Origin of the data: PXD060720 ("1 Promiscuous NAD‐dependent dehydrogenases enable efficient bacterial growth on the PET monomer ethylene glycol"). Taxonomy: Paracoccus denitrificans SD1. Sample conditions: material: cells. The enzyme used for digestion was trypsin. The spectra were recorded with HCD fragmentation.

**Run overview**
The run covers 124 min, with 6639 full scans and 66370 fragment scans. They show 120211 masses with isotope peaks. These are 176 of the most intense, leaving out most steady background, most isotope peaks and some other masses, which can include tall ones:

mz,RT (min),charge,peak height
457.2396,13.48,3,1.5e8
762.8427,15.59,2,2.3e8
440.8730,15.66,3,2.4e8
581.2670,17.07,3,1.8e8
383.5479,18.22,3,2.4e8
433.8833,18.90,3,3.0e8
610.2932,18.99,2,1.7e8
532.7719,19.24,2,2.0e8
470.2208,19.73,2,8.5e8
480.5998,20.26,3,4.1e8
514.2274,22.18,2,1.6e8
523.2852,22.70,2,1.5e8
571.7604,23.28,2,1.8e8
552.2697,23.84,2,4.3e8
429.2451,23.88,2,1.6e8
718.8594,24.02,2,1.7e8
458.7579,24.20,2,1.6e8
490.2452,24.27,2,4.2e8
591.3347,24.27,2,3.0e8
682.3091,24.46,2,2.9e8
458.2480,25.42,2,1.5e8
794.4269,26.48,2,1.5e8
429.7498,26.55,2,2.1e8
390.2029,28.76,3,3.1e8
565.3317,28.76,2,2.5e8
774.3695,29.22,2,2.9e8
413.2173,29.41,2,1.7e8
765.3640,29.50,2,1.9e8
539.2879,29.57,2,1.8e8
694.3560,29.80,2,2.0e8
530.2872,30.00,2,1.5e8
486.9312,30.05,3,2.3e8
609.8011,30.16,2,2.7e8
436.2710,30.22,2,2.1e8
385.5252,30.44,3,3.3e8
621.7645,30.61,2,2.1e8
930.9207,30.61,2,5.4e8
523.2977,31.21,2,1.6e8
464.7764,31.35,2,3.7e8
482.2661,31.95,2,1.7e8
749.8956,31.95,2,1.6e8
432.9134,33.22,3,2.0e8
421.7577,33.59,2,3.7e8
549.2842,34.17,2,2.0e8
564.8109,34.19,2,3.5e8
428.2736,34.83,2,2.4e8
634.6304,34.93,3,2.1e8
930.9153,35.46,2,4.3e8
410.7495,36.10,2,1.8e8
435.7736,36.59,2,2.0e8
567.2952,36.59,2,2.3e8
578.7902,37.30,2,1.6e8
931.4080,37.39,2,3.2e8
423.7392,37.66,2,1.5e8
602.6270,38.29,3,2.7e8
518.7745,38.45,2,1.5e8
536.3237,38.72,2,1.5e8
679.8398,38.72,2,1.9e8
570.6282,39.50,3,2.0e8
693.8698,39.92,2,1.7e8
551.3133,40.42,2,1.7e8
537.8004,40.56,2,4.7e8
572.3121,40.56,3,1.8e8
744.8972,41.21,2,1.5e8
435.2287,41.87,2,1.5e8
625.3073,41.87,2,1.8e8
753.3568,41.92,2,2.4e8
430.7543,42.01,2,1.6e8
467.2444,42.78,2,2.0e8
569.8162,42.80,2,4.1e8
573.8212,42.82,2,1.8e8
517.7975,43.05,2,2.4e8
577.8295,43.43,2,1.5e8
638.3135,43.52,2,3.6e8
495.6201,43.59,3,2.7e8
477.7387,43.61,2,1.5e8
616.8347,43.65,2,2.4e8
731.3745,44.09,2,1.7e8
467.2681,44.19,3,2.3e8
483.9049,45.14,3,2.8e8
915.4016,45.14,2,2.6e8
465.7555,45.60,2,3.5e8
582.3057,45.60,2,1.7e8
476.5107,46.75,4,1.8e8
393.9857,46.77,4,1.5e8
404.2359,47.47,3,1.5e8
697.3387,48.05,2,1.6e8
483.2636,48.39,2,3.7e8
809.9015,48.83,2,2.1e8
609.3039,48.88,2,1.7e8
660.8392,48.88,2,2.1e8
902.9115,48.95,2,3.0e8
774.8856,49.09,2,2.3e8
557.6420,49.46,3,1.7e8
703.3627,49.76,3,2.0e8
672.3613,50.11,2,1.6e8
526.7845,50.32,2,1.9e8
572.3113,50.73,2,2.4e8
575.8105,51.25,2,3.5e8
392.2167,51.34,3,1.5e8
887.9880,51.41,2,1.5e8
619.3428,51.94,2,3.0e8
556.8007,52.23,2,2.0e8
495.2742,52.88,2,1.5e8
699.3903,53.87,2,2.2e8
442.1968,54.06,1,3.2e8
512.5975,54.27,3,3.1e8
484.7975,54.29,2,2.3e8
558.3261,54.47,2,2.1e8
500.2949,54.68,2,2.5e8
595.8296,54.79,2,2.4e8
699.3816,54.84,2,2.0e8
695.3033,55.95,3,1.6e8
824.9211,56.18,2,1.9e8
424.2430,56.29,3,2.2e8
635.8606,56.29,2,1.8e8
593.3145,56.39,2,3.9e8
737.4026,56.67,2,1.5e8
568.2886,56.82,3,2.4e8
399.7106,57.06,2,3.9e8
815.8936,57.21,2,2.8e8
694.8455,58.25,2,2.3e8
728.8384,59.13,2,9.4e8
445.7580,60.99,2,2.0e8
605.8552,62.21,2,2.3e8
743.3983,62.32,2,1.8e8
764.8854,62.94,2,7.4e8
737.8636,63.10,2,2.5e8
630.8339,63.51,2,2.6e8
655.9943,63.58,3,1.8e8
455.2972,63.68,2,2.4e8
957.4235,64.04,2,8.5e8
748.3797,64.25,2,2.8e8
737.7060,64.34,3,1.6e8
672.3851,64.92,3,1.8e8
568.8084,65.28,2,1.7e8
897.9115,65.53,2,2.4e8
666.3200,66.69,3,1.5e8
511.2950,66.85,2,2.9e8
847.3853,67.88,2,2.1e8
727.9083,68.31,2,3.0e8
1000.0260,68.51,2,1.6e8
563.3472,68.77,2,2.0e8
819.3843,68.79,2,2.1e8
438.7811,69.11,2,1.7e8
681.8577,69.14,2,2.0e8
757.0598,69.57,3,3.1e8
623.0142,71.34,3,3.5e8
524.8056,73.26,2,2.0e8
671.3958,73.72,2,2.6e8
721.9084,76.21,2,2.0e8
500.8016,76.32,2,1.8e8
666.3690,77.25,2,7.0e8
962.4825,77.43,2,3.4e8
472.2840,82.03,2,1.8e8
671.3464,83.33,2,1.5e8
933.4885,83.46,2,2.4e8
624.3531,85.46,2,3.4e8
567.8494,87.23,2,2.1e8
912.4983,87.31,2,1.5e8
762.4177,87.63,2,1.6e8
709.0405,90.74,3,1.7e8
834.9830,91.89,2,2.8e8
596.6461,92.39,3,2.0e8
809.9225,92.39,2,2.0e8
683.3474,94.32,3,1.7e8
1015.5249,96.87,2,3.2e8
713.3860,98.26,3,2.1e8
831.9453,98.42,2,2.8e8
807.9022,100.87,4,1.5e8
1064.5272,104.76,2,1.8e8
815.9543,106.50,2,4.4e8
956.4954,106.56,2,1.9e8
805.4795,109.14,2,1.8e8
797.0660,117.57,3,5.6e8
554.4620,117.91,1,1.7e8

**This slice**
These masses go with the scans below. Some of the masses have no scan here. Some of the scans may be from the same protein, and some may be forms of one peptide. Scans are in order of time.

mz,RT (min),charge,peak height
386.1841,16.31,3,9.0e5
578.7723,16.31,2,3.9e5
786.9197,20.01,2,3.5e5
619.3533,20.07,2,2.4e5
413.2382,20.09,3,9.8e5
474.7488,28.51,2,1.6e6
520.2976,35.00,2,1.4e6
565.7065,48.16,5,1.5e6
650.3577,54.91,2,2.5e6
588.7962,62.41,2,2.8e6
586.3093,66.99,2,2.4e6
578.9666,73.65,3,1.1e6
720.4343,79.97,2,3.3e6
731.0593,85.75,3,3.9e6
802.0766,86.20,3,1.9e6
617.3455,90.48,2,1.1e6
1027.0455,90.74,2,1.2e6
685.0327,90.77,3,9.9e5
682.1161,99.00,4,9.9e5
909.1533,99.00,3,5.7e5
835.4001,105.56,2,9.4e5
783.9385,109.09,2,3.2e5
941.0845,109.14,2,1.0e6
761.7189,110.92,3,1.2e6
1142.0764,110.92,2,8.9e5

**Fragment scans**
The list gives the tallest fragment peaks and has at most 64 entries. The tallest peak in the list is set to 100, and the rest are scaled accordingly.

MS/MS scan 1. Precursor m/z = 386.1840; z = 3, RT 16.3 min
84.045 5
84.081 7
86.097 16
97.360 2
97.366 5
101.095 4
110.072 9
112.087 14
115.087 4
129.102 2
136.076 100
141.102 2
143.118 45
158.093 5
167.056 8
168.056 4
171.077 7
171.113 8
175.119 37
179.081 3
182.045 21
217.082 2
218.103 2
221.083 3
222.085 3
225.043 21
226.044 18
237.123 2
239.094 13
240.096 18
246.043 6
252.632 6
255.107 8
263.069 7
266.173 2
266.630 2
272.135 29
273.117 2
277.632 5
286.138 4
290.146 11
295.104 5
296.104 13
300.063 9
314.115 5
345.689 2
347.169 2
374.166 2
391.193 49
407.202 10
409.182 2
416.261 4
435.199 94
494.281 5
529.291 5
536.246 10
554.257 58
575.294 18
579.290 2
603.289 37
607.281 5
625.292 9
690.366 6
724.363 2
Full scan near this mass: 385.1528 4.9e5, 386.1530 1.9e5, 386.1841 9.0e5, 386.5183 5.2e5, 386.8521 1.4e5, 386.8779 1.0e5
Top hit: DRYPAYTDR
Match confidence: 99%
Assigned peaks:
84.045 5 unassigned
84.081 7 unassigned
86.097 16 unassigned
97.360 2 unassigned
97.366 5 unassigned
101.095 4 unassigned
110.072 9 unassigned
112.087 14 imm. R-NH3
115.087 4 unassigned
129.102 2 unassigned
136.076 100 imm. Y
141.102 2 unassigned
143.118 45 unassigned
158.093 5 y1-NH3
167.056 8 unassigned
168.056 4 unassigned
171.077 7 unassigned
171.113 8 unassigned
175.119 37 y1
179.081 3 unassigned
182.045 21 unassigned
217.082 2 int TD
218.103 2 b3++
221.083 3 unassigned
222.085 3 unassigned
225.043 21 unassigned
226.044 18 unassigned
237.123 2 unassigned
239.094 13 unassigned
240.096 18 unassigned
246.043 6 unassigned
252.632 6 unassigned
255.107 8 b2-NH3
263.069 7 unassigned
266.173 2 unassigned
266.630 2 b4++
272.135 29 b2
273.117 2 y2-NH3
277.632 5 y4++
286.138 4 unassigned
290.146 11 y2
295.104 5 unassigned
296.104 13 unassigned
300.063 9 unassigned
314.115 5 unassigned
345.689 2 unassigned
347.169 2 unassigned
374.166 2 y3-NH3
391.193 49 y3
407.202 10 a3
409.182 2 unassigned
416.261 4 unassigned
435.199 94 b3
494.281 5 unassigned
529.291 5 unassigned
536.246 10 y4-H2O
554.257 58 y4
575.294 18 a5
579.290 2 unassigned
603.289 37 b5
607.281 5 y5-H2O
625.292 9 y5
690.366 6 unassigned
724.363 2 unassigned

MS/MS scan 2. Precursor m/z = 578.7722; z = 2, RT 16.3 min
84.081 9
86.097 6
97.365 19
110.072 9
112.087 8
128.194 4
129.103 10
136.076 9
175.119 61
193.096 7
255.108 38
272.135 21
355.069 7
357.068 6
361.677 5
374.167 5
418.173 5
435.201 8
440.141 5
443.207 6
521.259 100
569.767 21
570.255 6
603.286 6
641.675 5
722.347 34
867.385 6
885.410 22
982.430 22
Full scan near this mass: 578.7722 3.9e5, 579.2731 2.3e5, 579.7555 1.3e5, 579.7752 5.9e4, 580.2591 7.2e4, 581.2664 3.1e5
Same neutral mass as scan 1, in a different charge state and at about the same time. Shared peaks include that scan's b2, b3, b5 and y1.
Top hit: DRYPAYTDR
Match confidence: 99%
Assigned peaks:
84.081 9 unassigned
86.097 6 unassigned
97.365 19 unassigned
110.072 9 unassigned
112.087 8 imm. R-NH3
128.194 4 unassigned
129.103 10 unassigned
136.076 9 imm. Y
175.119 61 y1
193.096 7 unassigned
255.108 38 b2-NH3
272.135 21 b2
355.069 7 unassigned
357.068 6 unassigned
361.677 5 y6++
374.167 5 y3-NH3
418.173 5 b3-NH3
435.201 8 b3
440.141 5 unassigned
443.207 6 y7++
521.259 100 y8++
569.767 21 precursor-H2O++
570.255 6 precursor-NH3++
603.286 6 b5
641.675 5 unassigned
722.347 34 y6
867.385 6 unassigned
885.410 22 y7
982.430 22 b8

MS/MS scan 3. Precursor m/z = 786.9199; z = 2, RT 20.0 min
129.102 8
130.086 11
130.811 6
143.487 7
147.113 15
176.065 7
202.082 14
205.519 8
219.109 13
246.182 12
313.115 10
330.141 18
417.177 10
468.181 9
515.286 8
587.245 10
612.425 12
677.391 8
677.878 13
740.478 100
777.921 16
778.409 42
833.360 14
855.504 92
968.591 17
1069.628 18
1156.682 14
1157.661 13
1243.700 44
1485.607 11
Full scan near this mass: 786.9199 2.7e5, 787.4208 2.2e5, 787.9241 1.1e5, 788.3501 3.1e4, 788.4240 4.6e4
Top hit: unidentified

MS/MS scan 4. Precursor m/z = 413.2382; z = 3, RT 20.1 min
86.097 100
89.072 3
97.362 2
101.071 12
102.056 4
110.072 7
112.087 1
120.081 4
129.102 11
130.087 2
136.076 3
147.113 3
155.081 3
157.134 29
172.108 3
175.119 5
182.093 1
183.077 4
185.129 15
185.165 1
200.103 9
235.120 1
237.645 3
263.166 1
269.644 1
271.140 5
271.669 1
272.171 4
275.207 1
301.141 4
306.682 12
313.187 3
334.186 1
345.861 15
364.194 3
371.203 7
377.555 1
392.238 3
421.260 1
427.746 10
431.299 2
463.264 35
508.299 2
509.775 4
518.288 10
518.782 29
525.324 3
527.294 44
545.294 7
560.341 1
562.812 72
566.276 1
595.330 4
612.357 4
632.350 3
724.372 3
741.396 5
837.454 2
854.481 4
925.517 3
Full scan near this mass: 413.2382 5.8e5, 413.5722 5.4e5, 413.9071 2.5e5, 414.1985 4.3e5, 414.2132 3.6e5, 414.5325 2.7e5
Top hit: IAQALESPRPR
Match confidence: 99%
Assigned peaks:
86.097 100 imm. L/I
89.072 3 unassigned
97.362 2 unassigned
101.071 12 imm. Q
102.056 4 imm. E
110.072 7 unassigned
112.087 1 imm. R-NH3
120.081 4 unassigned
129.102 11 unassigned
130.087 2 unassigned
136.076 3 unassigned
147.113 3 unassigned
155.081 3 unassigned
157.134 29 a2
172.108 3 int AQ-CO
175.119 5 y1
182.093 1 unassigned
183.077 4 unassigned
185.129 15 b2
185.165 1 unassigned
200.103 9 int AQ
235.120 1 unassigned
237.645 3 unassigned
263.166 1 y4++
269.644 1 unassigned
271.140 5 int AQA
271.669 1 unassigned
272.171 4 y2
275.207 1 unassigned
301.141 4 unassigned
306.682 12 y5++
313.187 3 b3
334.186 1 unassigned
345.861 15 unassigned
364.194 3 unassigned
371.203 7 y6++
377.555 1 unassigned
392.238 3 unassigned
421.260 1 unassigned
427.746 10 y7++
431.299 2 unassigned
463.264 35 y8++
508.299 2 y4-NH3
509.775 4 unassigned
518.288 10 y9-H2O++
518.782 29 y9-NH3++
525.324 3 y4
527.294 44 y9++
545.294 7 unassigned
560.341 1 unassigned
562.812 72 y10++
566.276 1 unassigned
595.330 4 y5-NH3
612.357 4 y5
632.350 3 unassigned
724.372 3 y6-NH3
741.396 5 y6
837.454 2 y7-NH3
854.481 4 y7
925.517 3 y8

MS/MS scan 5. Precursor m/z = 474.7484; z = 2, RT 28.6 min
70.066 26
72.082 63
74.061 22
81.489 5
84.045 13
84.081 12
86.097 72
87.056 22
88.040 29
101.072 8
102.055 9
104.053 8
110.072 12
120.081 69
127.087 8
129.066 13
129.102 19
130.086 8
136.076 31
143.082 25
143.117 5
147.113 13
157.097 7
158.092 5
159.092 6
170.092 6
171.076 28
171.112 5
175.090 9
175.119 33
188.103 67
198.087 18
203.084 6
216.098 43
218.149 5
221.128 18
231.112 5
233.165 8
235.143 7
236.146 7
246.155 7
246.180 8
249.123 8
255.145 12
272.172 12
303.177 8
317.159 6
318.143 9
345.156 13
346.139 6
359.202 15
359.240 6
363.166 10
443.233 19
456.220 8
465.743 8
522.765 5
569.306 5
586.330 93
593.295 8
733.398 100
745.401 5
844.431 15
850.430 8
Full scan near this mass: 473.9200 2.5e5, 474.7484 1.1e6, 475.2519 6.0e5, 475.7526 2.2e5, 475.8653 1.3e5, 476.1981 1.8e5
Top hit: NTFLNSPR
Match confidence: 99%
Assigned peaks:
70.066 26 imm. P
72.082 63 unassigned
74.061 22 imm. T
81.489 5 unassigned
84.045 13 unassigned
84.081 12 unassigned
86.097 72 imm. L/I
87.056 22 a1
88.040 29 unassigned
101.072 8 unassigned
102.055 9 unassigned
104.053 8 unassigned
110.072 12 unassigned
120.081 69 imm. F
127.087 8 unassigned
129.066 13 unassigned
129.102 19 unassigned
130.086 8 unassigned
136.076 31 unassigned
143.082 25 unassigned
143.117 5 unassigned
147.113 13 unassigned
157.097 7 unassigned
158.092 5 y1-NH3
159.092 6 unassigned
170.092 6 unassigned
171.076 28 unassigned
171.112 5 unassigned
175.090 9 unassigned
175.119 33 y1
188.103 67 a2
198.087 18 b2-H2O
203.084 6 unassigned
216.098 43 b2
218.149 5 unassigned
221.128 18 int TF-CO
231.112 5 int TF-H2O
233.165 8 unassigned
235.143 7 unassigned
236.146 7 unassigned
246.155 7 unassigned
246.180 8 unassigned
249.123 8 int TF
255.145 12 y2-NH3
272.172 12 y2
303.177 8 unassigned
317.159 6 unassigned
318.143 9 unassigned
345.156 13 b3-H2O
346.139 6 b3-NH3
359.202 15 y3
359.240 6 unassigned
363.166 10 b3
443.233 19 unassigned
456.220 8 y4-NH3
465.743 8 precursor-H2O++
522.765 5 unassigned
569.306 5 y5-NH3
586.330 93 y5
593.295 8 unassigned
733.398 100 y6
745.401 5 unassigned
844.431 15 unassigned
850.430 8 unassigned

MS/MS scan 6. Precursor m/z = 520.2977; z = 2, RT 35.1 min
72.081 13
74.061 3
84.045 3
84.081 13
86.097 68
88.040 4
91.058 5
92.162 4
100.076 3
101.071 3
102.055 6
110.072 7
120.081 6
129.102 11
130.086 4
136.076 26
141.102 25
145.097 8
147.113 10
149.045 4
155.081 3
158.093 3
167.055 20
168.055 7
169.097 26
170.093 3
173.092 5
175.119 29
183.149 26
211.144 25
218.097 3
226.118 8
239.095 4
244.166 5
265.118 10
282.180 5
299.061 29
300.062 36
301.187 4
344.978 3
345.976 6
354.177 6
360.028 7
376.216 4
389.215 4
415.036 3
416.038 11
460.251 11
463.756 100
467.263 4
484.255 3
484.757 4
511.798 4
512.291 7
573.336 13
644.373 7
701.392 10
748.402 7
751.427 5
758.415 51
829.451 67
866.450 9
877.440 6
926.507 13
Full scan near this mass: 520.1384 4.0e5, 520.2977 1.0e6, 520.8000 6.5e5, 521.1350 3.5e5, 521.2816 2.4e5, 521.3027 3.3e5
Top hit: LPAGGALAVDR
Match confidence: 99%
Assigned peaks:
72.081 13 imm. V
74.061 3 unassigned
84.045 3 unassigned
84.081 13 unassigned
86.097 68 imm. L/I
88.040 4 imm. D
91.058 5 unassigned
92.162 4 unassigned
100.076 3 unassigned
101.071 3 unassigned
102.055 6 unassigned
110.072 7 unassigned
120.081 6 unassigned
129.102 11 unassigned
130.086 4 unassigned
136.076 26 unassigned
141.102 25 int PA-CO
145.097 8 unassigned
147.113 10 unassigned
149.045 4 unassigned
155.081 3 unassigned
158.093 3 y1-NH3
167.055 20 unassigned
168.055 7 unassigned
169.097 26 int PA
170.093 3 unassigned
173.092 5 unassigned
175.119 29 y1
183.149 26 a2
211.144 25 b2
218.097 3 unassigned
226.118 8 int PAG
239.095 4 unassigned
244.166 5 unassigned
265.118 10 unassigned
282.180 5 b3
299.061 29 unassigned
300.062 36 unassigned
301.187 4 unassigned
344.978 3 unassigned
345.976 6 unassigned
354.177 6 int PAGGA
360.028 7 unassigned
376.216 4 unassigned
389.215 4 y3
415.036 3 unassigned
416.038 11 unassigned
460.251 11 y4
463.756 100 y10++
467.263 4 b6
484.255 3 unassigned
484.757 4 unassigned
511.798 4 unassigned
512.291 7 unassigned
573.336 13 y5
644.373 7 y6
701.392 10 y7
748.402 7 unassigned
751.427 5 unassigned
758.415 51 y8
829.451 67 y9
866.450 9 unassigned
877.440 6 unassigned
926.507 13 y10

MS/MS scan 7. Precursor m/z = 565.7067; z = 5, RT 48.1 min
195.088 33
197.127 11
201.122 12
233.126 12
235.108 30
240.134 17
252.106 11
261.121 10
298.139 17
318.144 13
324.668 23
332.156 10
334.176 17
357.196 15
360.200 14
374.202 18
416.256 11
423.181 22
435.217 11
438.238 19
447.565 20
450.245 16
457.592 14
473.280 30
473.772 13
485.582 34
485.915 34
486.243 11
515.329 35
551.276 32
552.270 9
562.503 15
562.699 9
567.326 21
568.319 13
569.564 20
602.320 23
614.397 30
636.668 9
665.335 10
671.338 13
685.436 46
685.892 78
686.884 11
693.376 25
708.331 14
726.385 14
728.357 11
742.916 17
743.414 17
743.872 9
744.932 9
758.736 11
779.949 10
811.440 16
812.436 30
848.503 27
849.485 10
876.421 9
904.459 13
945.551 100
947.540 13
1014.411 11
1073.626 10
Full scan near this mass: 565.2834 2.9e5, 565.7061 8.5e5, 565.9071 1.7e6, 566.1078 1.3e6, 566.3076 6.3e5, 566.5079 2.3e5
Top hit: HGPMKPVGLTNAHNPAEKPYAVVQLR
Match confidence: 99%
Assigned peaks:
195.088 33 b2
197.127 11 int PV
201.122 12 unassigned
233.126 12 unassigned
235.108 30 int YA
240.134 17 unassigned
252.106 11 int HN
261.121 10 int PY
298.139 17 int PAE
318.144 13 unassigned
324.668 23 b6++
332.156 10 unassigned
334.176 17 int YAV
357.196 15 int PMK
360.200 14 unassigned
374.202 18 b7++
416.256 11 y3
423.181 22 b4
435.217 11 unassigned
438.238 19 unassigned
447.565 20 b13+++
450.245 16 b9-H2O++
457.592 14 y12+++
473.280 30 y8++
473.772 13 unassigned
485.582 34 b14+++
485.915 34 b14+++ isotope
486.243 11 unassigned
515.329 35 y4
551.276 32 b5
552.270 9 unassigned
562.503 15 unassigned
562.699 9 unassigned
567.326 21 unassigned
568.319 13 unassigned
569.564 20 unassigned
602.320 23 b12++
614.397 30 y5
636.668 9 y17+++
665.335 10 unassigned
671.338 13 unassigned
685.436 46 y6
685.892 78 y12++
686.884 11 unassigned
693.376 25 y19+++
708.331 14 unassigned
726.385 14 unassigned
728.357 11 unassigned
742.916 17 y13++
743.414 17 y13++ isotope
743.872 9 unassigned
744.932 9 unassigned
758.736 11 unassigned
779.949 10 unassigned
811.440 16 y14++
812.436 30 unassigned
848.503 27 y7
849.485 10 unassigned
876.421 9 b17++
904.459 13 unassigned
945.551 100 y8
947.540 13 unassigned
1014.411 11 unassigned
1073.626 10 unassigned

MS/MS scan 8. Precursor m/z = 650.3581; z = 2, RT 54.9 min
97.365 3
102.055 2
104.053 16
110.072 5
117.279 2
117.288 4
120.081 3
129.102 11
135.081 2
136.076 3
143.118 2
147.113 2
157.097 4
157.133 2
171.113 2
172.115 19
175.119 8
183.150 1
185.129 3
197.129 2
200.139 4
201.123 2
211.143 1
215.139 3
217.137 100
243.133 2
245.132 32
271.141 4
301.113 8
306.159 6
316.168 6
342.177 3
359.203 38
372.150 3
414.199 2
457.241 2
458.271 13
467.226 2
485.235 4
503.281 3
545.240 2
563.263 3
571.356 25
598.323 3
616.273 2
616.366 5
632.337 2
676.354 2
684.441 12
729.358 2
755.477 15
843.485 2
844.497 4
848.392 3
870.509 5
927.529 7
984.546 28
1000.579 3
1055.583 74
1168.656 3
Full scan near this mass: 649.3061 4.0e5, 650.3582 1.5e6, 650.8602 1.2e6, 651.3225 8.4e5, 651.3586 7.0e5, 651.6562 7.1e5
Top hit: MIAGGDAILVPSR
Match confidence: 99%
Assigned peaks:
97.365 3 unassigned
102.055 2 unassigned
104.053 16 imm. M
110.072 5 unassigned
117.279 2 unassigned
117.288 4 unassigned
120.081 3 unassigned
129.102 11 unassigned
135.081 2 unassigned
136.076 3 unassigned
143.118 2 unassigned
147.113 2 unassigned
157.097 4 unassigned
157.133 2 int IA-CO
171.113 2 unassigned
172.115 19 unassigned
175.119 8 y1
183.150 1 unassigned
185.129 3 int IA
197.129 2 int VP
200.139 4 unassigned
201.123 2 unassigned
211.143 1 unassigned
215.139 3 unassigned
217.137 100 a2
243.133 2 unassigned
245.132 32 b2
271.141 4 unassigned
301.113 8 int AGGD
306.159 6 unassigned
316.168 6 b3
342.177 3 y3-NH3
359.203 38 y3
372.150 3 unassigned
414.199 2 unassigned
457.241 2 unassigned
458.271 13 y4
467.226 2 unassigned
485.235 4 unassigned
503.281 3 unassigned
545.240 2 b6
563.263 3 unassigned
571.356 25 y5
598.323 3 unassigned
616.273 2 b7
616.366 5 unassigned
632.337 2 unassigned
676.354 2 unassigned
684.441 12 y6
729.358 2 b8
755.477 15 y7
843.485 2 unassigned
844.497 4 unassigned
848.392 3 unassigned
870.509 5 y8
927.529 7 y9
984.546 28 y10
1000.579 3 unassigned
1055.583 74 y11
1168.656 3 y12

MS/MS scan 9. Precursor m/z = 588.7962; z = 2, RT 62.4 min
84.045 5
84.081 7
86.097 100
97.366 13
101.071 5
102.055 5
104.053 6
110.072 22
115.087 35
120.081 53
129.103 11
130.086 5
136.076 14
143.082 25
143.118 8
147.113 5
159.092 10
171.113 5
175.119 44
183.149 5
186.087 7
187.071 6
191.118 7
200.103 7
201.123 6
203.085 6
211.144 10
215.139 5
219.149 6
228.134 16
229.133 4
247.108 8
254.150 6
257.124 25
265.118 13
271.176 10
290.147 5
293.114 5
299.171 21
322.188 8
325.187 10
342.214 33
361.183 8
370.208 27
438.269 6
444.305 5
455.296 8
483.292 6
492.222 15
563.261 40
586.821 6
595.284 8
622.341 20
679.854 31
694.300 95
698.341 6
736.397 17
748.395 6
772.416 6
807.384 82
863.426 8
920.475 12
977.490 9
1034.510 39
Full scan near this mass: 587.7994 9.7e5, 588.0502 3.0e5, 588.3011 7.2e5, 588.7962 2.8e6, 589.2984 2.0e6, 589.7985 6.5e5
Top hit: AAGGLIMAMADR
Match confidence: 99%
Assigned peaks:
84.045 5 unassigned
84.081 7 unassigned
86.097 100 imm. L/I
97.366 13 unassigned
101.071 5 unassigned
102.055 5 unassigned
104.053 6 imm. M
110.072 22 unassigned
115.087 35 a2
120.081 53 unassigned
129.103 11 unassigned
130.086 5 unassigned
136.076 14 unassigned
143.082 25 b2
143.118 8 int GL-CO
147.113 5 unassigned
159.092 10 unassigned
171.113 5 int GL
175.119 44 y1
183.149 5 unassigned
186.087 7 int AGG
187.071 6 int AD
191.118 7 unassigned
200.103 7 b3
201.123 6 unassigned
203.085 6 int MA
211.144 10 unassigned
215.139 5 unassigned
219.149 6 unassigned
228.134 16 int GGL
229.133 4 unassigned
247.108 8 unassigned
254.150 6 unassigned
257.124 25 b4
265.118 13 unassigned
271.176 10 unassigned
290.147 5 y2
293.114 5 unassigned
299.171 21 int AGGL
322.188 8 unassigned
325.187 10 unassigned
342.214 33 a5
361.183 8 y3
370.208 27 b5
438.269 6 unassigned
444.305 5 unassigned
455.296 8 a6
483.292 6 b6
492.222 15 y4
563.261 40 y5
586.821 6 unassigned
595.284 8 unassigned
622.341 20 unassigned
679.854 31 unassigned
694.300 95 y6
698.341 6 unassigned
736.397 17 unassigned
748.395 6 unassigned
772.416 6 unassigned
807.384 82 y7
863.426 8 unassigned
920.475 12 y8
977.490 9 y9
1034.510 39 y10

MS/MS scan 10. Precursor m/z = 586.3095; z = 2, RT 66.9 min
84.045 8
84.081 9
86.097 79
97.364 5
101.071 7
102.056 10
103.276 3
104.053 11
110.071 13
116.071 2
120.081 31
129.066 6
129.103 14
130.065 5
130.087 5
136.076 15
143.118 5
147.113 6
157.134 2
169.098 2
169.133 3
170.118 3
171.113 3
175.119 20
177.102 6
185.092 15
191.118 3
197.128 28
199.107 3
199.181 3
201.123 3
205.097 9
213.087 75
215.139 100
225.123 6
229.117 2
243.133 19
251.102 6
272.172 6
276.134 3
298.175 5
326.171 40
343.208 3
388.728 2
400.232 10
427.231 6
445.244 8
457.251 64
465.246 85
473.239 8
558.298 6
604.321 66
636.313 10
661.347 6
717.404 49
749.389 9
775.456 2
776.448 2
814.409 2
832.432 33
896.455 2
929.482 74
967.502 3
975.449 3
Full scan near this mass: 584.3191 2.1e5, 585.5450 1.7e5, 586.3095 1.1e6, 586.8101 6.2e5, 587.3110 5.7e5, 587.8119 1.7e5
Top hit: EIPDLFGGPAR
Match confidence: 99%
Assigned peaks:
84.045 8 imm. E-H2O
84.081 9 unassigned
86.097 79 imm. L/I
97.364 5 unassigned
101.071 7 unassigned
102.056 10 a1
103.276 3 unassigned
104.053 11 unassigned
110.071 13 unassigned
116.071 2 unassigned
120.081 31 imm. F
129.066 6 unassigned
129.103 14 unassigned
130.065 5 unassigned
130.087 5 unassigned
136.076 15 unassigned
143.118 5 unassigned
147.113 6 unassigned
157.134 2 unassigned
169.098 2 int PA
169.133 3 unassigned
170.118 3 unassigned
171.113 3 unassigned
175.119 20 y1
177.102 6 int FG-CO
185.092 15 int PD-CO
191.118 3 unassigned
197.128 28 unassigned
199.107 3 unassigned
199.181 3 unassigned
201.123 3 int DL-CO
205.097 9 int FG
213.087 75 int PD
215.139 100 a2
225.123 6 b2-H2O
229.117 2 int DL
243.133 19 b2
251.102 6 unassigned
272.172 6 unassigned
276.134 3 unassigned
298.175 5 unassigned
326.171 40 int IPD
343.208 3 y3
388.728 2 unassigned
400.232 10 y4
427.231 6 unassigned
445.244 8 unassigned
457.251 64 y5
465.246 85 y9++
473.239 8 int PDLF
558.298 6 unassigned
604.321 66 y6
636.313 10 unassigned
661.347 6 unassigned
717.404 49 y7
749.389 9 unassigned
775.456 2 unassigned
776.448 2 unassigned
814.409 2 unassigned
832.432 33 y8
896.455 2 unassigned
929.482 74 y9
967.502 3 unassigned
975.449 3 unassigned

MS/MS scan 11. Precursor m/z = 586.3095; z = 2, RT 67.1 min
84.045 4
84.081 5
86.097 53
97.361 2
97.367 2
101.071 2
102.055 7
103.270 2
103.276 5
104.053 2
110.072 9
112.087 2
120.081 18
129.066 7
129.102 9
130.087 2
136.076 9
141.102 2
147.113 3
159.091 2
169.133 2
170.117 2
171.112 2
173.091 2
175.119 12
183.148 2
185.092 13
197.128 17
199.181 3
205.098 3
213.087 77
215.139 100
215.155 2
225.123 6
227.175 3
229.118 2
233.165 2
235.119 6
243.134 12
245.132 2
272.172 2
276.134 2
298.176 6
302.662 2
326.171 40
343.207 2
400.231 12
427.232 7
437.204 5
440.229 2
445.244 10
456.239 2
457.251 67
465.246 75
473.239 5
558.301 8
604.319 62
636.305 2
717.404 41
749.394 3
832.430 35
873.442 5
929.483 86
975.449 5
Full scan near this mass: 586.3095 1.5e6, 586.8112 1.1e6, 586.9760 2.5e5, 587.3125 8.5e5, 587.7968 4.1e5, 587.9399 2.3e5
Same precursor as scan 10 and at about the same time. The peaks in common include scan 10's y3, y4, y5, y6, y7, y8, y9 and y9++.
Top hit: EIPDLFGGPAR
Match confidence: 99%
Assigned peaks:
84.045 4 imm. E-H2O
84.081 5 unassigned
86.097 53 imm. L/I
97.361 2 unassigned
97.367 2 unassigned
101.071 2 unassigned
102.055 7 a1
103.270 2 unassigned
103.276 5 unassigned
104.053 2 unassigned
110.072 9 unassigned
112.087 2 imm. R-NH3
120.081 18 imm. F
129.066 7 unassigned
129.102 9 unassigned
130.087 2 unassigned
136.076 9 unassigned
141.102 2 unassigned
147.113 3 unassigned
159.091 2 unassigned
169.133 2 unassigned
170.117 2 unassigned
171.112 2 unassigned
173.091 2 unassigned
175.119 12 y1
183.148 2 unassigned
185.092 13 int PD-CO
197.128 17 unassigned
199.181 3 unassigned
205.098 3 int FG
213.087 77 int PD
215.139 100 a2
215.155 2 unassigned
225.123 6 b2-H2O
227.175 3 unassigned
229.118 2 int DL
233.165 2 unassigned
235.119 6 unassigned
243.134 12 b2
245.132 2 unassigned
272.172 2 unassigned
276.134 2 unassigned
298.176 6 unassigned
302.662 2 y6++
326.171 40 int IPD
343.207 2 y3
400.231 12 y4
427.232 7 unassigned
437.204 5 b4-H2O
440.229 2 y5-NH3
445.244 10 unassigned
456.239 2 y9-H2O++
457.251 67 y5
465.246 75 y9++
473.239 5 int PDLF
558.301 8 unassigned
604.319 62 y6
636.305 2 unassigned
717.404 41 y7
749.394 3 unassigned
832.430 35 y8
873.442 5 unassigned
929.483 86 y9
975.449 5 unassigned

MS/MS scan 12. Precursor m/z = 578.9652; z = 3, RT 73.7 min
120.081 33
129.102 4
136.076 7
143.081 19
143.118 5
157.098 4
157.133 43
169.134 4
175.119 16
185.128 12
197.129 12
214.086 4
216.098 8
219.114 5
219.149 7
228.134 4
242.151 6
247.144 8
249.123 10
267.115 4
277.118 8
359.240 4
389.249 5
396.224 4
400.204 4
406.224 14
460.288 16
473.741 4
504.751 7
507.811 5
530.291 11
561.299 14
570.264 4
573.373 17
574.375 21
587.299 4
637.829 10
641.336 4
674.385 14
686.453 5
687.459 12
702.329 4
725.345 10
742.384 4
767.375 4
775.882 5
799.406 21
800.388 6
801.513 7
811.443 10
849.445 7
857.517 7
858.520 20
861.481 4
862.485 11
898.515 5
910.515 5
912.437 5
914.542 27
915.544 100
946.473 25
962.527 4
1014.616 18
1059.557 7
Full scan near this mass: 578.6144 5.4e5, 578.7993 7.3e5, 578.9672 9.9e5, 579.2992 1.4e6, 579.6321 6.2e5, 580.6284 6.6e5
Top hit: AIFETNLFGTHDLTR
Match confidence: 99%
Assigned peaks:
120.081 33 imm. F
129.102 4 unassigned
136.076 7 unassigned
143.081 19 unassigned
143.118 5 unassigned
157.098 4 unassigned
157.133 43 a2
169.134 4 unassigned
175.119 16 y1
185.128 12 b2
197.129 12 unassigned
214.086 4 unassigned
216.098 8 unassigned
219.114 5 unassigned
219.149 7 unassigned
228.134 4 unassigned
242.151 6 unassigned
247.144 8 unassigned
249.123 10 unassigned
267.115 4 unassigned
277.118 8 unassigned
359.240 4 unassigned
389.249 5 y3
396.224 4 unassigned
400.204 4 y7++
406.224 14 unassigned
460.288 16 unassigned
473.741 4 y8++
504.751 7 unassigned
507.811 5 unassigned
530.291 11 unassigned
561.299 14 unassigned
570.264 4 unassigned
573.373 17 unassigned
574.375 21 unassigned
587.299 4 y10++
637.829 10 y11++
641.336 4 y5
674.385 14 unassigned
686.453 5 unassigned
687.459 12 unassigned
702.329 4 unassigned
725.345 10 unassigned
742.384 4 y6
767.375 4 y13-NH3++
775.882 5 y13++
799.406 21 y7
800.388 6 unassigned
801.513 7 unassigned
811.443 10 unassigned
849.445 7 unassigned
857.517 7 unassigned
858.520 20 unassigned
861.481 4 unassigned
862.485 11 unassigned
898.515 5 unassigned
910.515 5 unassigned
912.437 5 unassigned
914.542 27 unassigned
915.544 100 unassigned
946.473 25 y8
962.527 4 unassigned
1014.616 18 unassigned
1059.557 7 y9

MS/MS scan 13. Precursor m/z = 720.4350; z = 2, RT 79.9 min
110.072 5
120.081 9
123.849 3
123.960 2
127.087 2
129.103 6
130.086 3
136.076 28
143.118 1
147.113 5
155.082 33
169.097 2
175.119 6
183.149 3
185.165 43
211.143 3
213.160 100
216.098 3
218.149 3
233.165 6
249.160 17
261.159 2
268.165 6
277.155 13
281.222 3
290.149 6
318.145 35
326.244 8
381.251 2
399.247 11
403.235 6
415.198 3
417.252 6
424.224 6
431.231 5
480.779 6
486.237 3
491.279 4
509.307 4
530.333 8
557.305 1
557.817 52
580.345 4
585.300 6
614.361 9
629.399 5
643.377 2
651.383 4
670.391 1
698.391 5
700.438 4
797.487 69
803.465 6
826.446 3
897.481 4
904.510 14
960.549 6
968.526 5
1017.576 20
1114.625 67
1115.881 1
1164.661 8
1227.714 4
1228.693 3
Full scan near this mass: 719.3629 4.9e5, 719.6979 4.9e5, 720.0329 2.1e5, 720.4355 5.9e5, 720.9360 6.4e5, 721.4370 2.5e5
Top hit: VLLPGYPAVLGAAAK
Match confidence: 99%
Assigned peaks:
110.072 5 unassigned
120.081 9 unassigned
123.849 3 unassigned
123.960 2 unassigned
127.087 2 int PG-CO
129.103 6 y1-H2O
130.086 3 y1-NH3
136.076 28 imm. Y
143.118 1 unassigned
147.113 5 y1
155.082 33 int PG
169.097 2 int PA
175.119 6 unassigned
183.149 3 int LP-CO
185.165 43 a2
211.143 3 int LP
213.160 100 b2
216.098 3 unassigned
218.149 3 y2
233.165 6 unassigned
249.160 17 unassigned
261.159 2 unassigned
268.165 6 int LPG
277.155 13 unassigned
281.222 3 unassigned
290.149 6 unassigned
318.145 35 int PGY
326.244 8 b3
381.251 2 int LLPG
399.247 11 y9++
403.235 6 unassigned
415.198 3 int PGYP
417.252 6 unassigned
424.224 6 unassigned
431.231 5 int LPGY
480.779 6 y10++
486.237 3 int PGYPA
491.279 4 unassigned
509.307 4 int PAVLGA
530.333 8 y6
557.305 1 unassigned
557.817 52 y12++
580.345 4 unassigned
585.300 6 int PGYPAV
614.361 9 y13++
629.399 5 y7
643.377 2 b6
651.383 4 unassigned
670.391 1 unassigned
698.391 5 unassigned
700.438 4 y8
797.487 69 y9
803.465 6 unassigned
826.446 3 unassigned
897.481 4 unassigned
904.510 14 unassigned
960.549 6 y10
968.526 5 unassigned
1017.576 20 y11
1114.625 67 y12
1115.881 1 unassigned
1164.661 8 unassigned
1227.714 4 y13
1228.693 3 unassigned
Further peaks fit a co-eluting peptide: YIFITGGVVSSLGK, 2+, precursor 720.91. Ions: 277.155 [b2], 424.224 [b3], 491.279 [y5], 803.465 [y9], 904.510 [y10], 1164.661 [y12]

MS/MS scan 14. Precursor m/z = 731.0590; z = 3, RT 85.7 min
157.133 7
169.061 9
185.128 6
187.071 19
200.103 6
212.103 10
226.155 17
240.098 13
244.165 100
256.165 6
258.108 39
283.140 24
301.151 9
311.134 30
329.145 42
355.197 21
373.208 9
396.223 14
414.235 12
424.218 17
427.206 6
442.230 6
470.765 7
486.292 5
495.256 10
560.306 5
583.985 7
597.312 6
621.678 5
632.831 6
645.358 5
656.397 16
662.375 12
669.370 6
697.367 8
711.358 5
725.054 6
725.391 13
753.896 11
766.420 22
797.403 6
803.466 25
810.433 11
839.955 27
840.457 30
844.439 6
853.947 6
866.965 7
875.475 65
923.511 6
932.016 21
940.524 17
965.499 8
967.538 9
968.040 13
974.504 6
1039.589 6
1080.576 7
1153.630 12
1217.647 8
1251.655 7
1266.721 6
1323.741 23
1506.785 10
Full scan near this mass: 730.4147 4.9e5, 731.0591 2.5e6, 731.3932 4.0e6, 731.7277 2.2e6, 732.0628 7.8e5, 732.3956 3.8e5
Top hit: unidentified

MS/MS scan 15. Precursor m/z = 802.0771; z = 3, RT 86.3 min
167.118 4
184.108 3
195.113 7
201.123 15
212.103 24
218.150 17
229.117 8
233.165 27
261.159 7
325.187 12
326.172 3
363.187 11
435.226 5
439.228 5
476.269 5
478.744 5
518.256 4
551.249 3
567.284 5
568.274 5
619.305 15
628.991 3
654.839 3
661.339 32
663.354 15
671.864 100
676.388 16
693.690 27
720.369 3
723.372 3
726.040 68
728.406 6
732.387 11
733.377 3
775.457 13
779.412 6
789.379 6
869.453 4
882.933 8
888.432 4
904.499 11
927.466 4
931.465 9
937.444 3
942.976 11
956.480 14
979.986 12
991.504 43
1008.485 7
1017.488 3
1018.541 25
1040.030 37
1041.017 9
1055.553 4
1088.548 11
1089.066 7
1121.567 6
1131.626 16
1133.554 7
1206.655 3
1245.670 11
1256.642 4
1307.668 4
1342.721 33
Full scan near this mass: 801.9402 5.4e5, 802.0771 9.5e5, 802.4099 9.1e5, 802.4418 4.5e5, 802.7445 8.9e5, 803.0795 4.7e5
Top hit: DLPPPPATTSMGALVSHITGGADAK
Match confidence: 90%
Assigned peaks:
167.118 4 unassigned
184.108 3 unassigned
195.113 7 unassigned
201.123 15 a2
212.103 24 unassigned
218.150 17 y2
229.117 8 b2
233.165 27 unassigned
261.159 7 unassigned
325.187 12 unassigned
326.172 3 b3
363.187 11 unassigned
435.226 5 y9++
439.228 5 int SHIT
476.269 5 unassigned
478.744 5 y10++
518.256 4 y6
551.249 3 unassigned
567.284 5 unassigned
568.274 5 unassigned
619.305 15 y7
628.991 3 unassigned
654.839 3 unassigned
661.339 32 unassigned
663.354 15 unassigned
671.864 100 unassigned
676.388 16 unassigned
693.690 27 y22+++
720.369 3 unassigned
723.372 3 unassigned
726.040 68 y23+++
728.406 6 unassigned
732.387 11 y8
733.377 3 unassigned
775.457 13 unassigned
779.412 6 unassigned
789.379 6 unassigned
869.453 4 y9
882.933 8 unassigned
888.432 4 unassigned
904.499 11 unassigned
927.466 4 unassigned
931.465 9 unassigned
937.444 3 unassigned
942.976 11 y20++
956.480 14 y10
979.986 12 unassigned
991.504 43 y21++
1008.485 7 unassigned
1017.488 3 unassigned
1018.541 25 unassigned
1040.030 37 y22++
1041.017 9 unassigned
1055.553 4 y11
1088.548 11 y23++
1089.066 7 unassigned
1121.567 6 unassigned
1131.626 16 unassigned
1133.554 7 unassigned
1206.655 3 unassigned
1245.670 11 unassigned
1256.642 4 unassigned
1307.668 4 unassigned
1342.721 33 unassigned
Further peaks fit a co-eluting peptide: FLPNLNEVSLLSEK, 2+, precursor 801.94. Ions: 261.159 [b2], 363.187 [y3], 476.269 [y4], 676.388 [y6], 775.457 [y7], 904.499 [y8], 1018.541 [y9], 1131.626 [y10], 1245.670 [y11], 1342.721 [y12]

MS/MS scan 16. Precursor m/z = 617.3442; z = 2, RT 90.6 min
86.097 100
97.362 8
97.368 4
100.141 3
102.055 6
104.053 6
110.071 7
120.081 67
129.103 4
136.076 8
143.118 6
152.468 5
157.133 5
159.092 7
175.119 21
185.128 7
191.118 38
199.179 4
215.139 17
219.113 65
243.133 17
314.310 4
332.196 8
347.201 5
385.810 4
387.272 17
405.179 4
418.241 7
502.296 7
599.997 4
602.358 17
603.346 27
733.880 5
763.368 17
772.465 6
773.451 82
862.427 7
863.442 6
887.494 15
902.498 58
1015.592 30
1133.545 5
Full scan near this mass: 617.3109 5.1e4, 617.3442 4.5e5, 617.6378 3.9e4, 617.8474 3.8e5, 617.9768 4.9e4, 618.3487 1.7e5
Top hit: FALEGLTDVLR
Match confidence: 99%
Assigned peaks:
86.097 100 imm. L/I
97.362 8 unassigned
97.368 4 unassigned
100.141 3 unassigned
102.055 6 imm. E
104.053 6 unassigned
110.071 7 unassigned
120.081 67 imm. F
129.103 4 unassigned
136.076 8 unassigned
143.118 6 unassigned
152.468 5 unassigned
157.133 5 int AL-CO
159.092 7 unassigned
175.119 21 y1
185.128 7 int AL
191.118 38 a2
199.179 4 unassigned
215.139 17 int LT
219.113 65 b2
243.133 17 int LE
314.310 4 unassigned
332.196 8 b3
347.201 5 unassigned
385.810 4 unassigned
387.272 17 y3
405.179 4 unassigned
418.241 7 unassigned
502.296 7 y4
599.997 4 unassigned
602.358 17 unassigned
603.346 27 y5
733.880 5 unassigned
763.368 17 unassigned
772.465 6 unassigned
773.451 82 y7
862.427 7 unassigned
863.442 6 unassigned
887.494 15 unassigned
902.498 58 y8
1015.592 30 unassigned
1133.545 5 unassigned

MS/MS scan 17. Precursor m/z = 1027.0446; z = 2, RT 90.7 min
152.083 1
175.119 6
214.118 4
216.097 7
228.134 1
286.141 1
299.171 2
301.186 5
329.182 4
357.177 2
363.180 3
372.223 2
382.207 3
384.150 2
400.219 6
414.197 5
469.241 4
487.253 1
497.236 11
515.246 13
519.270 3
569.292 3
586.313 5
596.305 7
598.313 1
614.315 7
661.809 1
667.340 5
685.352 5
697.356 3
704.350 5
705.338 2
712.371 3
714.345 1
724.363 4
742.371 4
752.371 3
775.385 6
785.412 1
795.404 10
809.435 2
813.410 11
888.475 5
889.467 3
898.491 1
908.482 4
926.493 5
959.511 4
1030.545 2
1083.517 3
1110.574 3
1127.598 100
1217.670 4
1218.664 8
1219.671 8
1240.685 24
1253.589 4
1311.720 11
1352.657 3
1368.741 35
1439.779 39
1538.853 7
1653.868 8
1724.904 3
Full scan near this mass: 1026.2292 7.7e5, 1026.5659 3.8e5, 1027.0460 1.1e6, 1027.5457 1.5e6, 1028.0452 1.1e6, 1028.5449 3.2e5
Top hit: TGGLADVAGALPAALAGQGVGMR
Match confidence: 99%
Assigned peaks:
152.083 1 unassigned
175.119 6 y1
214.118 4 int GVG
216.097 7 b3
228.134 1 int GGL
286.141 1 int ADV
299.171 2 int GGLA
301.186 5 a4
329.182 4 b4
357.177 2 int GLAD
363.180 3 y3
372.223 2 a5
382.207 3 b5-H2O
384.150 2 unassigned
400.219 6 b5
414.197 5 unassigned
469.241 4 unassigned
487.253 1 a6
497.236 11 b6-H2O
515.246 13 b6
519.270 3 y5
569.292 3 unassigned
586.313 5 unassigned
596.305 7 b7-H2O
598.313 1 unassigned
614.315 7 b7
661.809 1 unassigned
667.340 5 b8-H2O
685.352 5 b8
697.356 3 unassigned
704.350 5 y7
705.338 2 unassigned
712.371 3 unassigned
714.345 1 unassigned
724.363 4 b9-H2O
742.371 4 b9
752.371 3 unassigned
775.385 6 y8
785.412 1 a10
795.404 10 b10-H2O
809.435 2 unassigned
813.410 11 b10
888.475 5 y9
889.467 3 unassigned
898.491 1 unassigned
908.482 4 b11-H2O
926.493 5 b11
959.511 4 y10
1030.545 2 y11
1083.517 3 unassigned
1110.574 3 y12-NH3
1127.598 100 y12
1217.670 4 unassigned
1218.664 8 unassigned
1219.671 8 unassigned
1240.685 24 y13
1253.589 4 unassigned
1311.720 11 y14
1352.657 3 unassigned
1368.741 35 y15
1439.779 39 y16
1538.853 7 y17
1653.868 8 y18
1724.904 3 y19

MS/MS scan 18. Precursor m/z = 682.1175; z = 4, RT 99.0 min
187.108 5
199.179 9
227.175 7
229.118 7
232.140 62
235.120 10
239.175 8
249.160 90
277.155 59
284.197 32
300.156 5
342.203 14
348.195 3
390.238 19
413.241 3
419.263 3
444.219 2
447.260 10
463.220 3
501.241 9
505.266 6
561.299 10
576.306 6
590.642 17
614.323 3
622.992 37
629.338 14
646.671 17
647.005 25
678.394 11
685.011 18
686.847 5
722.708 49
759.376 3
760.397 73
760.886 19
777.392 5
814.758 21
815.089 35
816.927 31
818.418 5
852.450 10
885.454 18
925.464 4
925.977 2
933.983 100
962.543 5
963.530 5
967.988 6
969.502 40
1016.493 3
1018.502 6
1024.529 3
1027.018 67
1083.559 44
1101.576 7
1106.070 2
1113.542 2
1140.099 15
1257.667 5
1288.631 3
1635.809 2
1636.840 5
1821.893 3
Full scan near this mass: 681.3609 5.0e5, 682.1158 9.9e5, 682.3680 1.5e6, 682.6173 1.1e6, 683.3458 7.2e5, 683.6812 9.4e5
Top hit: AVLYILDAPHLFDRPGGIYLGPDGR
Match confidence: 99%
Assigned peaks:
187.108 5 unassigned
199.179 9 int IL-CO
227.175 7 int IL
229.118 7 int LD
232.140 62 y2
235.120 10 int PH
239.175 8 unassigned
249.160 90 int LY-CO
277.155 59 int LY
284.197 32 b3
300.156 5 int LDA
342.203 14 int ILD
348.195 3 unassigned
390.238 19 int LYI
413.241 3 int ILDA
419.263 3 a4
444.219 2 y4
447.260 10 b4
463.220 3 unassigned
501.241 9 y5
505.266 6 int YILD
561.299 10 unassigned
576.306 6 unassigned
590.642 17 y16+++
614.323 3 y6
622.992 37 y17+++
629.338 14 y12++
646.671 17 y18+++
647.005 25 y18+++ isotope
678.394 11 unassigned
685.011 18 y19+++
686.847 5 y13++
722.708 49 y20+++
759.376 3 y7-H2O
760.397 73 unassigned
760.886 19 unassigned
777.392 5 y7
814.758 21 y22+++
815.089 35 y22+++ isotope
816.927 31 y15++
818.418 5 unassigned
852.450 10 y23+++
885.454 18 y16++
925.464 4 y17-NH3++
925.977 2 unassigned
933.983 100 y17++
962.543 5 unassigned
963.530 5 unassigned
967.988 6 unassigned
969.502 40 y18++
1016.493 3 unassigned
1018.502 6 y19-NH3++
1024.529 3 unassigned
1027.018 67 y19++
1083.559 44 y20++
1101.576 7 y11
1106.070 2 unassigned
1113.542 2 unassigned
1140.099 15 y21++
1257.667 5 y12
1288.631 3 unassigned
1635.809 2 unassigned
1636.840 5 unassigned
1821.893 3 unassigned

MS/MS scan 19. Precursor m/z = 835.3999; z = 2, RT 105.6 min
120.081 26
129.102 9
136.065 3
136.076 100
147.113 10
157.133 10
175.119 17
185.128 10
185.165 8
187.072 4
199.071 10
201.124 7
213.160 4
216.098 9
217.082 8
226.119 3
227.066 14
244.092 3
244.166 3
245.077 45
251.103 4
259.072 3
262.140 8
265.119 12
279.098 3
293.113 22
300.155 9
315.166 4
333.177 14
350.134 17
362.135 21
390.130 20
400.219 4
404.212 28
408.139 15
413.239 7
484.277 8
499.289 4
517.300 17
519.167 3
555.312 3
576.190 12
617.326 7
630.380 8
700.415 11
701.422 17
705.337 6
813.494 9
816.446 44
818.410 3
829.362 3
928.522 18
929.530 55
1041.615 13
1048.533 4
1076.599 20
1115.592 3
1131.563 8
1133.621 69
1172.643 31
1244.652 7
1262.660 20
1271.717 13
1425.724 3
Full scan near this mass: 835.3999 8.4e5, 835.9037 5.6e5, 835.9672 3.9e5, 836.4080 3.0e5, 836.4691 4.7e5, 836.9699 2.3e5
Top hit: EDYEGFIDALLAADK
Match confidence: 99%
Assigned peaks:
120.081 26 imm. F
129.102 9 y1-H2O
136.065 3 unassigned
136.076 100 imm. Y
147.113 10 y1
157.133 10 unassigned
175.119 17 unassigned
185.128 10 unassigned
185.165 8 unassigned
187.072 4 int EG
199.071 10 unassigned
201.124 7 unassigned
213.160 4 unassigned
216.098 9 unassigned
217.082 8 a2
226.119 3 unassigned
227.066 14 b2-H2O
244.092 3 unassigned
244.166 3 unassigned
245.077 45 b2
251.103 4 int DY-CO
259.072 3 unassigned
262.140 8 y2
265.119 12 int YE-CO
279.098 3 int DY
293.113 22 int YE
300.155 9 int IDA
315.166 4 y3-H2O
333.177 14 y3
350.134 17 int YEG
362.135 21 unassigned
390.130 20 b3-H2O
400.219 4 unassigned
404.212 28 y4
408.139 15 b3
413.239 7 int IDAL
484.277 8 unassigned
499.289 4 y5-H2O
517.300 17 y5
519.167 3 b4-H2O
555.312 3 unassigned
576.190 12 b5-H2O
617.326 7 unassigned
630.380 8 y6
700.415 11 unassigned
701.422 17 y7
705.337 6 unassigned
813.494 9 unassigned
816.446 44 y8
818.410 3 unassigned
829.362 3 unassigned
928.522 18 unassigned
929.530 55 y9
1041.615 13 unassigned
1048.533 4 unassigned
1076.599 20 y10
1115.592 3 unassigned
1131.563 8 unassigned
1133.621 69 y11
1172.643 31 unassigned
1244.652 7 y12-H2O
1262.660 20 y12
1271.717 13 unassigned
1425.724 3 y13
Further peaks fit a co-eluting peptide: ALSQVMLDLAQQVVR, 2+, precursor 835.97. Ions: 175.119 [y1], 185.128 [b2], 400.219 [b4], 700.415 [y6], 813.494 [y7], 928.522 [y8], 1172.643 [y10], 1271.717 [y11]

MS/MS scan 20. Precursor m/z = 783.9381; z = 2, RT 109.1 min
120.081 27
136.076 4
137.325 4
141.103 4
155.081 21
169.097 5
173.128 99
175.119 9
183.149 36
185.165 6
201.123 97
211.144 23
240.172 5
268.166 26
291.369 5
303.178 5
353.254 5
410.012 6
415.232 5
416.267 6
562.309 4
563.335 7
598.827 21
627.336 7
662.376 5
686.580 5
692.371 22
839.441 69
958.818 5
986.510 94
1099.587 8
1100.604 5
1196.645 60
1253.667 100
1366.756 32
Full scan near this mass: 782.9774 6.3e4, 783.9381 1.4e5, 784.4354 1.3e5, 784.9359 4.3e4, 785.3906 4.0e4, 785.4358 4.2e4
Top hit: TVIGPIFFEFIQR
Match confidence: 99%
Assigned peaks:
120.081 27 imm. F
136.076 4 unassigned
137.325 4 unassigned
141.103 4 unassigned
155.081 21 int GP
169.097 5 unassigned
173.128 99 a2
175.119 9 y1
183.149 36 int PI-CO
185.165 6 unassigned
201.123 97 b2
211.144 23 int PI
240.172 5 unassigned
268.166 26 int IGP
291.369 5 unassigned
303.178 5 y2
353.254 5 unassigned
410.012 6 unassigned
415.232 5 int GPIF
416.267 6 unassigned
562.309 4 unassigned
563.335 7 y4
598.827 21 y9++
627.336 7 y10++
662.376 5 unassigned
686.580 5 unassigned
692.371 22 y5
839.441 69 y6
958.818 5 unassigned
986.510 94 y7
1099.587 8 y8
1100.604 5 unassigned
1196.645 60 y9
1253.667 100 y10
1366.756 32 y11

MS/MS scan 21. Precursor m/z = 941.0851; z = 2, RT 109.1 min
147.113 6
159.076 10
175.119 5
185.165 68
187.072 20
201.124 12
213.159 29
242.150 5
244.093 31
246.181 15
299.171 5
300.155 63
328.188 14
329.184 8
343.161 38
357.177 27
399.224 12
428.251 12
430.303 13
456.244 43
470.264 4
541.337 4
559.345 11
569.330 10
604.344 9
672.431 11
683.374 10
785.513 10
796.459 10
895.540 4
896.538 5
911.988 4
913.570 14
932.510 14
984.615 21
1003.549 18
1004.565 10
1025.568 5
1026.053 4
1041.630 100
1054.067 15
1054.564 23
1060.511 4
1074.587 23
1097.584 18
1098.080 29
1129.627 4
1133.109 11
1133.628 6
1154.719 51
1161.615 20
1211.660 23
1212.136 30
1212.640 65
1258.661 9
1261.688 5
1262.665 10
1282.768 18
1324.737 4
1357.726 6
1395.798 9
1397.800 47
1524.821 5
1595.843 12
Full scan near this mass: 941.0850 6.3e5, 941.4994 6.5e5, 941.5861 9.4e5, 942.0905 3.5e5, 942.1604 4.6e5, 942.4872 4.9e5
Top hit: no confident match

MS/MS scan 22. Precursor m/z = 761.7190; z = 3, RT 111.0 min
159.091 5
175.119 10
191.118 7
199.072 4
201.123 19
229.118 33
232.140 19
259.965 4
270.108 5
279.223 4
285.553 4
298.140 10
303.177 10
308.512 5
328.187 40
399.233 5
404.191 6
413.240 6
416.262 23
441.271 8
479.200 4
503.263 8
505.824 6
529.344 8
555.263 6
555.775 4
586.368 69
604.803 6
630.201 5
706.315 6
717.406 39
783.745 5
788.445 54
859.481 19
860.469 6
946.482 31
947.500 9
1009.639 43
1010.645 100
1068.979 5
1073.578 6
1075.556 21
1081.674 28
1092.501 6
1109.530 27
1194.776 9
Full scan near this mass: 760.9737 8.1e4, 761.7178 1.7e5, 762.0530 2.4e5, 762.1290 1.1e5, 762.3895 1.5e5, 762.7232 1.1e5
Top hit: FAGQVTGVEGYVESAAMGLLAGR
Match confidence: 99%
Assigned peaks:
159.091 5 unassigned
175.119 10 y1
191.118 7 a2
199.072 4 unassigned
201.123 19 int VT
229.118 33 int VE
232.140 19 y2
259.965 4 unassigned
270.108 5 unassigned
279.223 4 unassigned
285.553 4 unassigned
298.140 10 unassigned
303.177 10 y3
308.512 5 unassigned
328.187 40 unassigned
399.233 5 y4-NH3
404.191 6 b4
413.240 6 unassigned
416.262 23 y4
441.271 8 unassigned
479.200 4 unassigned
503.263 8 b5
505.824 6 unassigned
529.344 8 y5
555.263 6 unassigned
555.775 4 unassigned
586.368 69 y6
604.803 6 unassigned
630.201 5 unassigned
706.315 6 unassigned
717.406 39 y7
783.745 5 unassigned
788.445 54 y8
859.481 19 y9
860.469 6 unassigned
946.482 31 unassigned
947.500 9 unassigned
1009.639 43 unassigned
1010.645 100 unassigned
1068.979 5 unassigned
1073.578 6 unassigned
1075.556 21 y11
1081.674 28 unassigned
1092.501 6 b11-NH3
1109.530 27 b11
1194.776 9 unassigned

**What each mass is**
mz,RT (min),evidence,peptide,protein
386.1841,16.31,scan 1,DRYPAYTDR,trmFO
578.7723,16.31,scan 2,DRYPAYTDR,trmFO
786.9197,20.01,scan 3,not assigned,-
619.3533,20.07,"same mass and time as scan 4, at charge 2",IAQALESPRPR,Short-chain dehydrogenase/reductase SDR (A1B540)
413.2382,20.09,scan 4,IAQALESPRPR,Short-chain dehydrogenase/reductase SDR (A1B540)
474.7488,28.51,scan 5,NTFLNSPR,trmFO
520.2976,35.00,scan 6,LPAGGALAVDR,trmFO
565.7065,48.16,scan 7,HGPMKPVGLTNAHNPAEKPYAVVQLR,trmFO
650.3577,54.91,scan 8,MIAGGDAILVPSR,glgA
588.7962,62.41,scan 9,AAGGLIMAMADR,trmFO
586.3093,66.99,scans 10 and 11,EIPDLFGGPAR,glgA
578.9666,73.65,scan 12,AIFETNLFGTHDLTR,Short-chain dehydrogenase/reductase SDR (A1B540)
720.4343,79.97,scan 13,VLLPGYPAVLGAAAK,glgA
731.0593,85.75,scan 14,not assigned,-
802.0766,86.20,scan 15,DLPPPPATTSMGALVSHITGGADAK,trmFO
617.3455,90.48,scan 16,FALEGLTDVLR,Short-chain dehydrogenase/reductase SDR (A1B540)
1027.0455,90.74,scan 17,TGGLADVAGALPAALAGQGVGMR,glgA
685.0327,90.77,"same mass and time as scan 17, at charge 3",TGGLADVAGALPAALAGQGVGMR,glgA
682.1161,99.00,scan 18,AVLYILDAPHLFDRPGGIYLGPDGR,glgA
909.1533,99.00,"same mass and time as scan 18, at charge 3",AVLYILDAPHLFDRPGGIYLGPDGR,glgA
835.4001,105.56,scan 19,EDYEGFIDALLAADK,trmFO
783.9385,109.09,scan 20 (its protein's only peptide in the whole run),TVIGPIFFEFIQR,4-hydroxyphenylpyruvate dioxygenase (A1B2L7) (rests on one peptide)
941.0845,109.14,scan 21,not assigned,-
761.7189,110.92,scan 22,FAGQVTGVEGYVESAAMGLLAGR,trmFO
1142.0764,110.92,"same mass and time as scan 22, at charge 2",FAGQVTGVEGYVESAAMGLLAGR,trmFO

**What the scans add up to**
- Scans 1, 2, 5, 6, 7, 9, 15, 19 and 22: 8 peptides of Methylenetetrahydrofolate--tRNA-(uracil-5-)-methyltransferase TrmFO (trmFO, A1B9F0). These scans cover residues 74-85, 88-98, 202-216, 247-272, 319-326, 342-364, 374-398 and 425-433 of its 446 residues.
- Scans 4, 12 and 16: 3 peptides of Short-chain dehydrogenase/reductase SDR (Pden_2547, A1B540). These scans cover residues 97-111, 147-157 and 231-241 of its 272 residues.
- Scans 8, 10, 11, 13, 17 and 18: 5 peptides of Glycogen synthase (glgA, A1BAE6). These scans cover residues 17-54, 60-70, 79-103 and 352-364 of its 467 residues.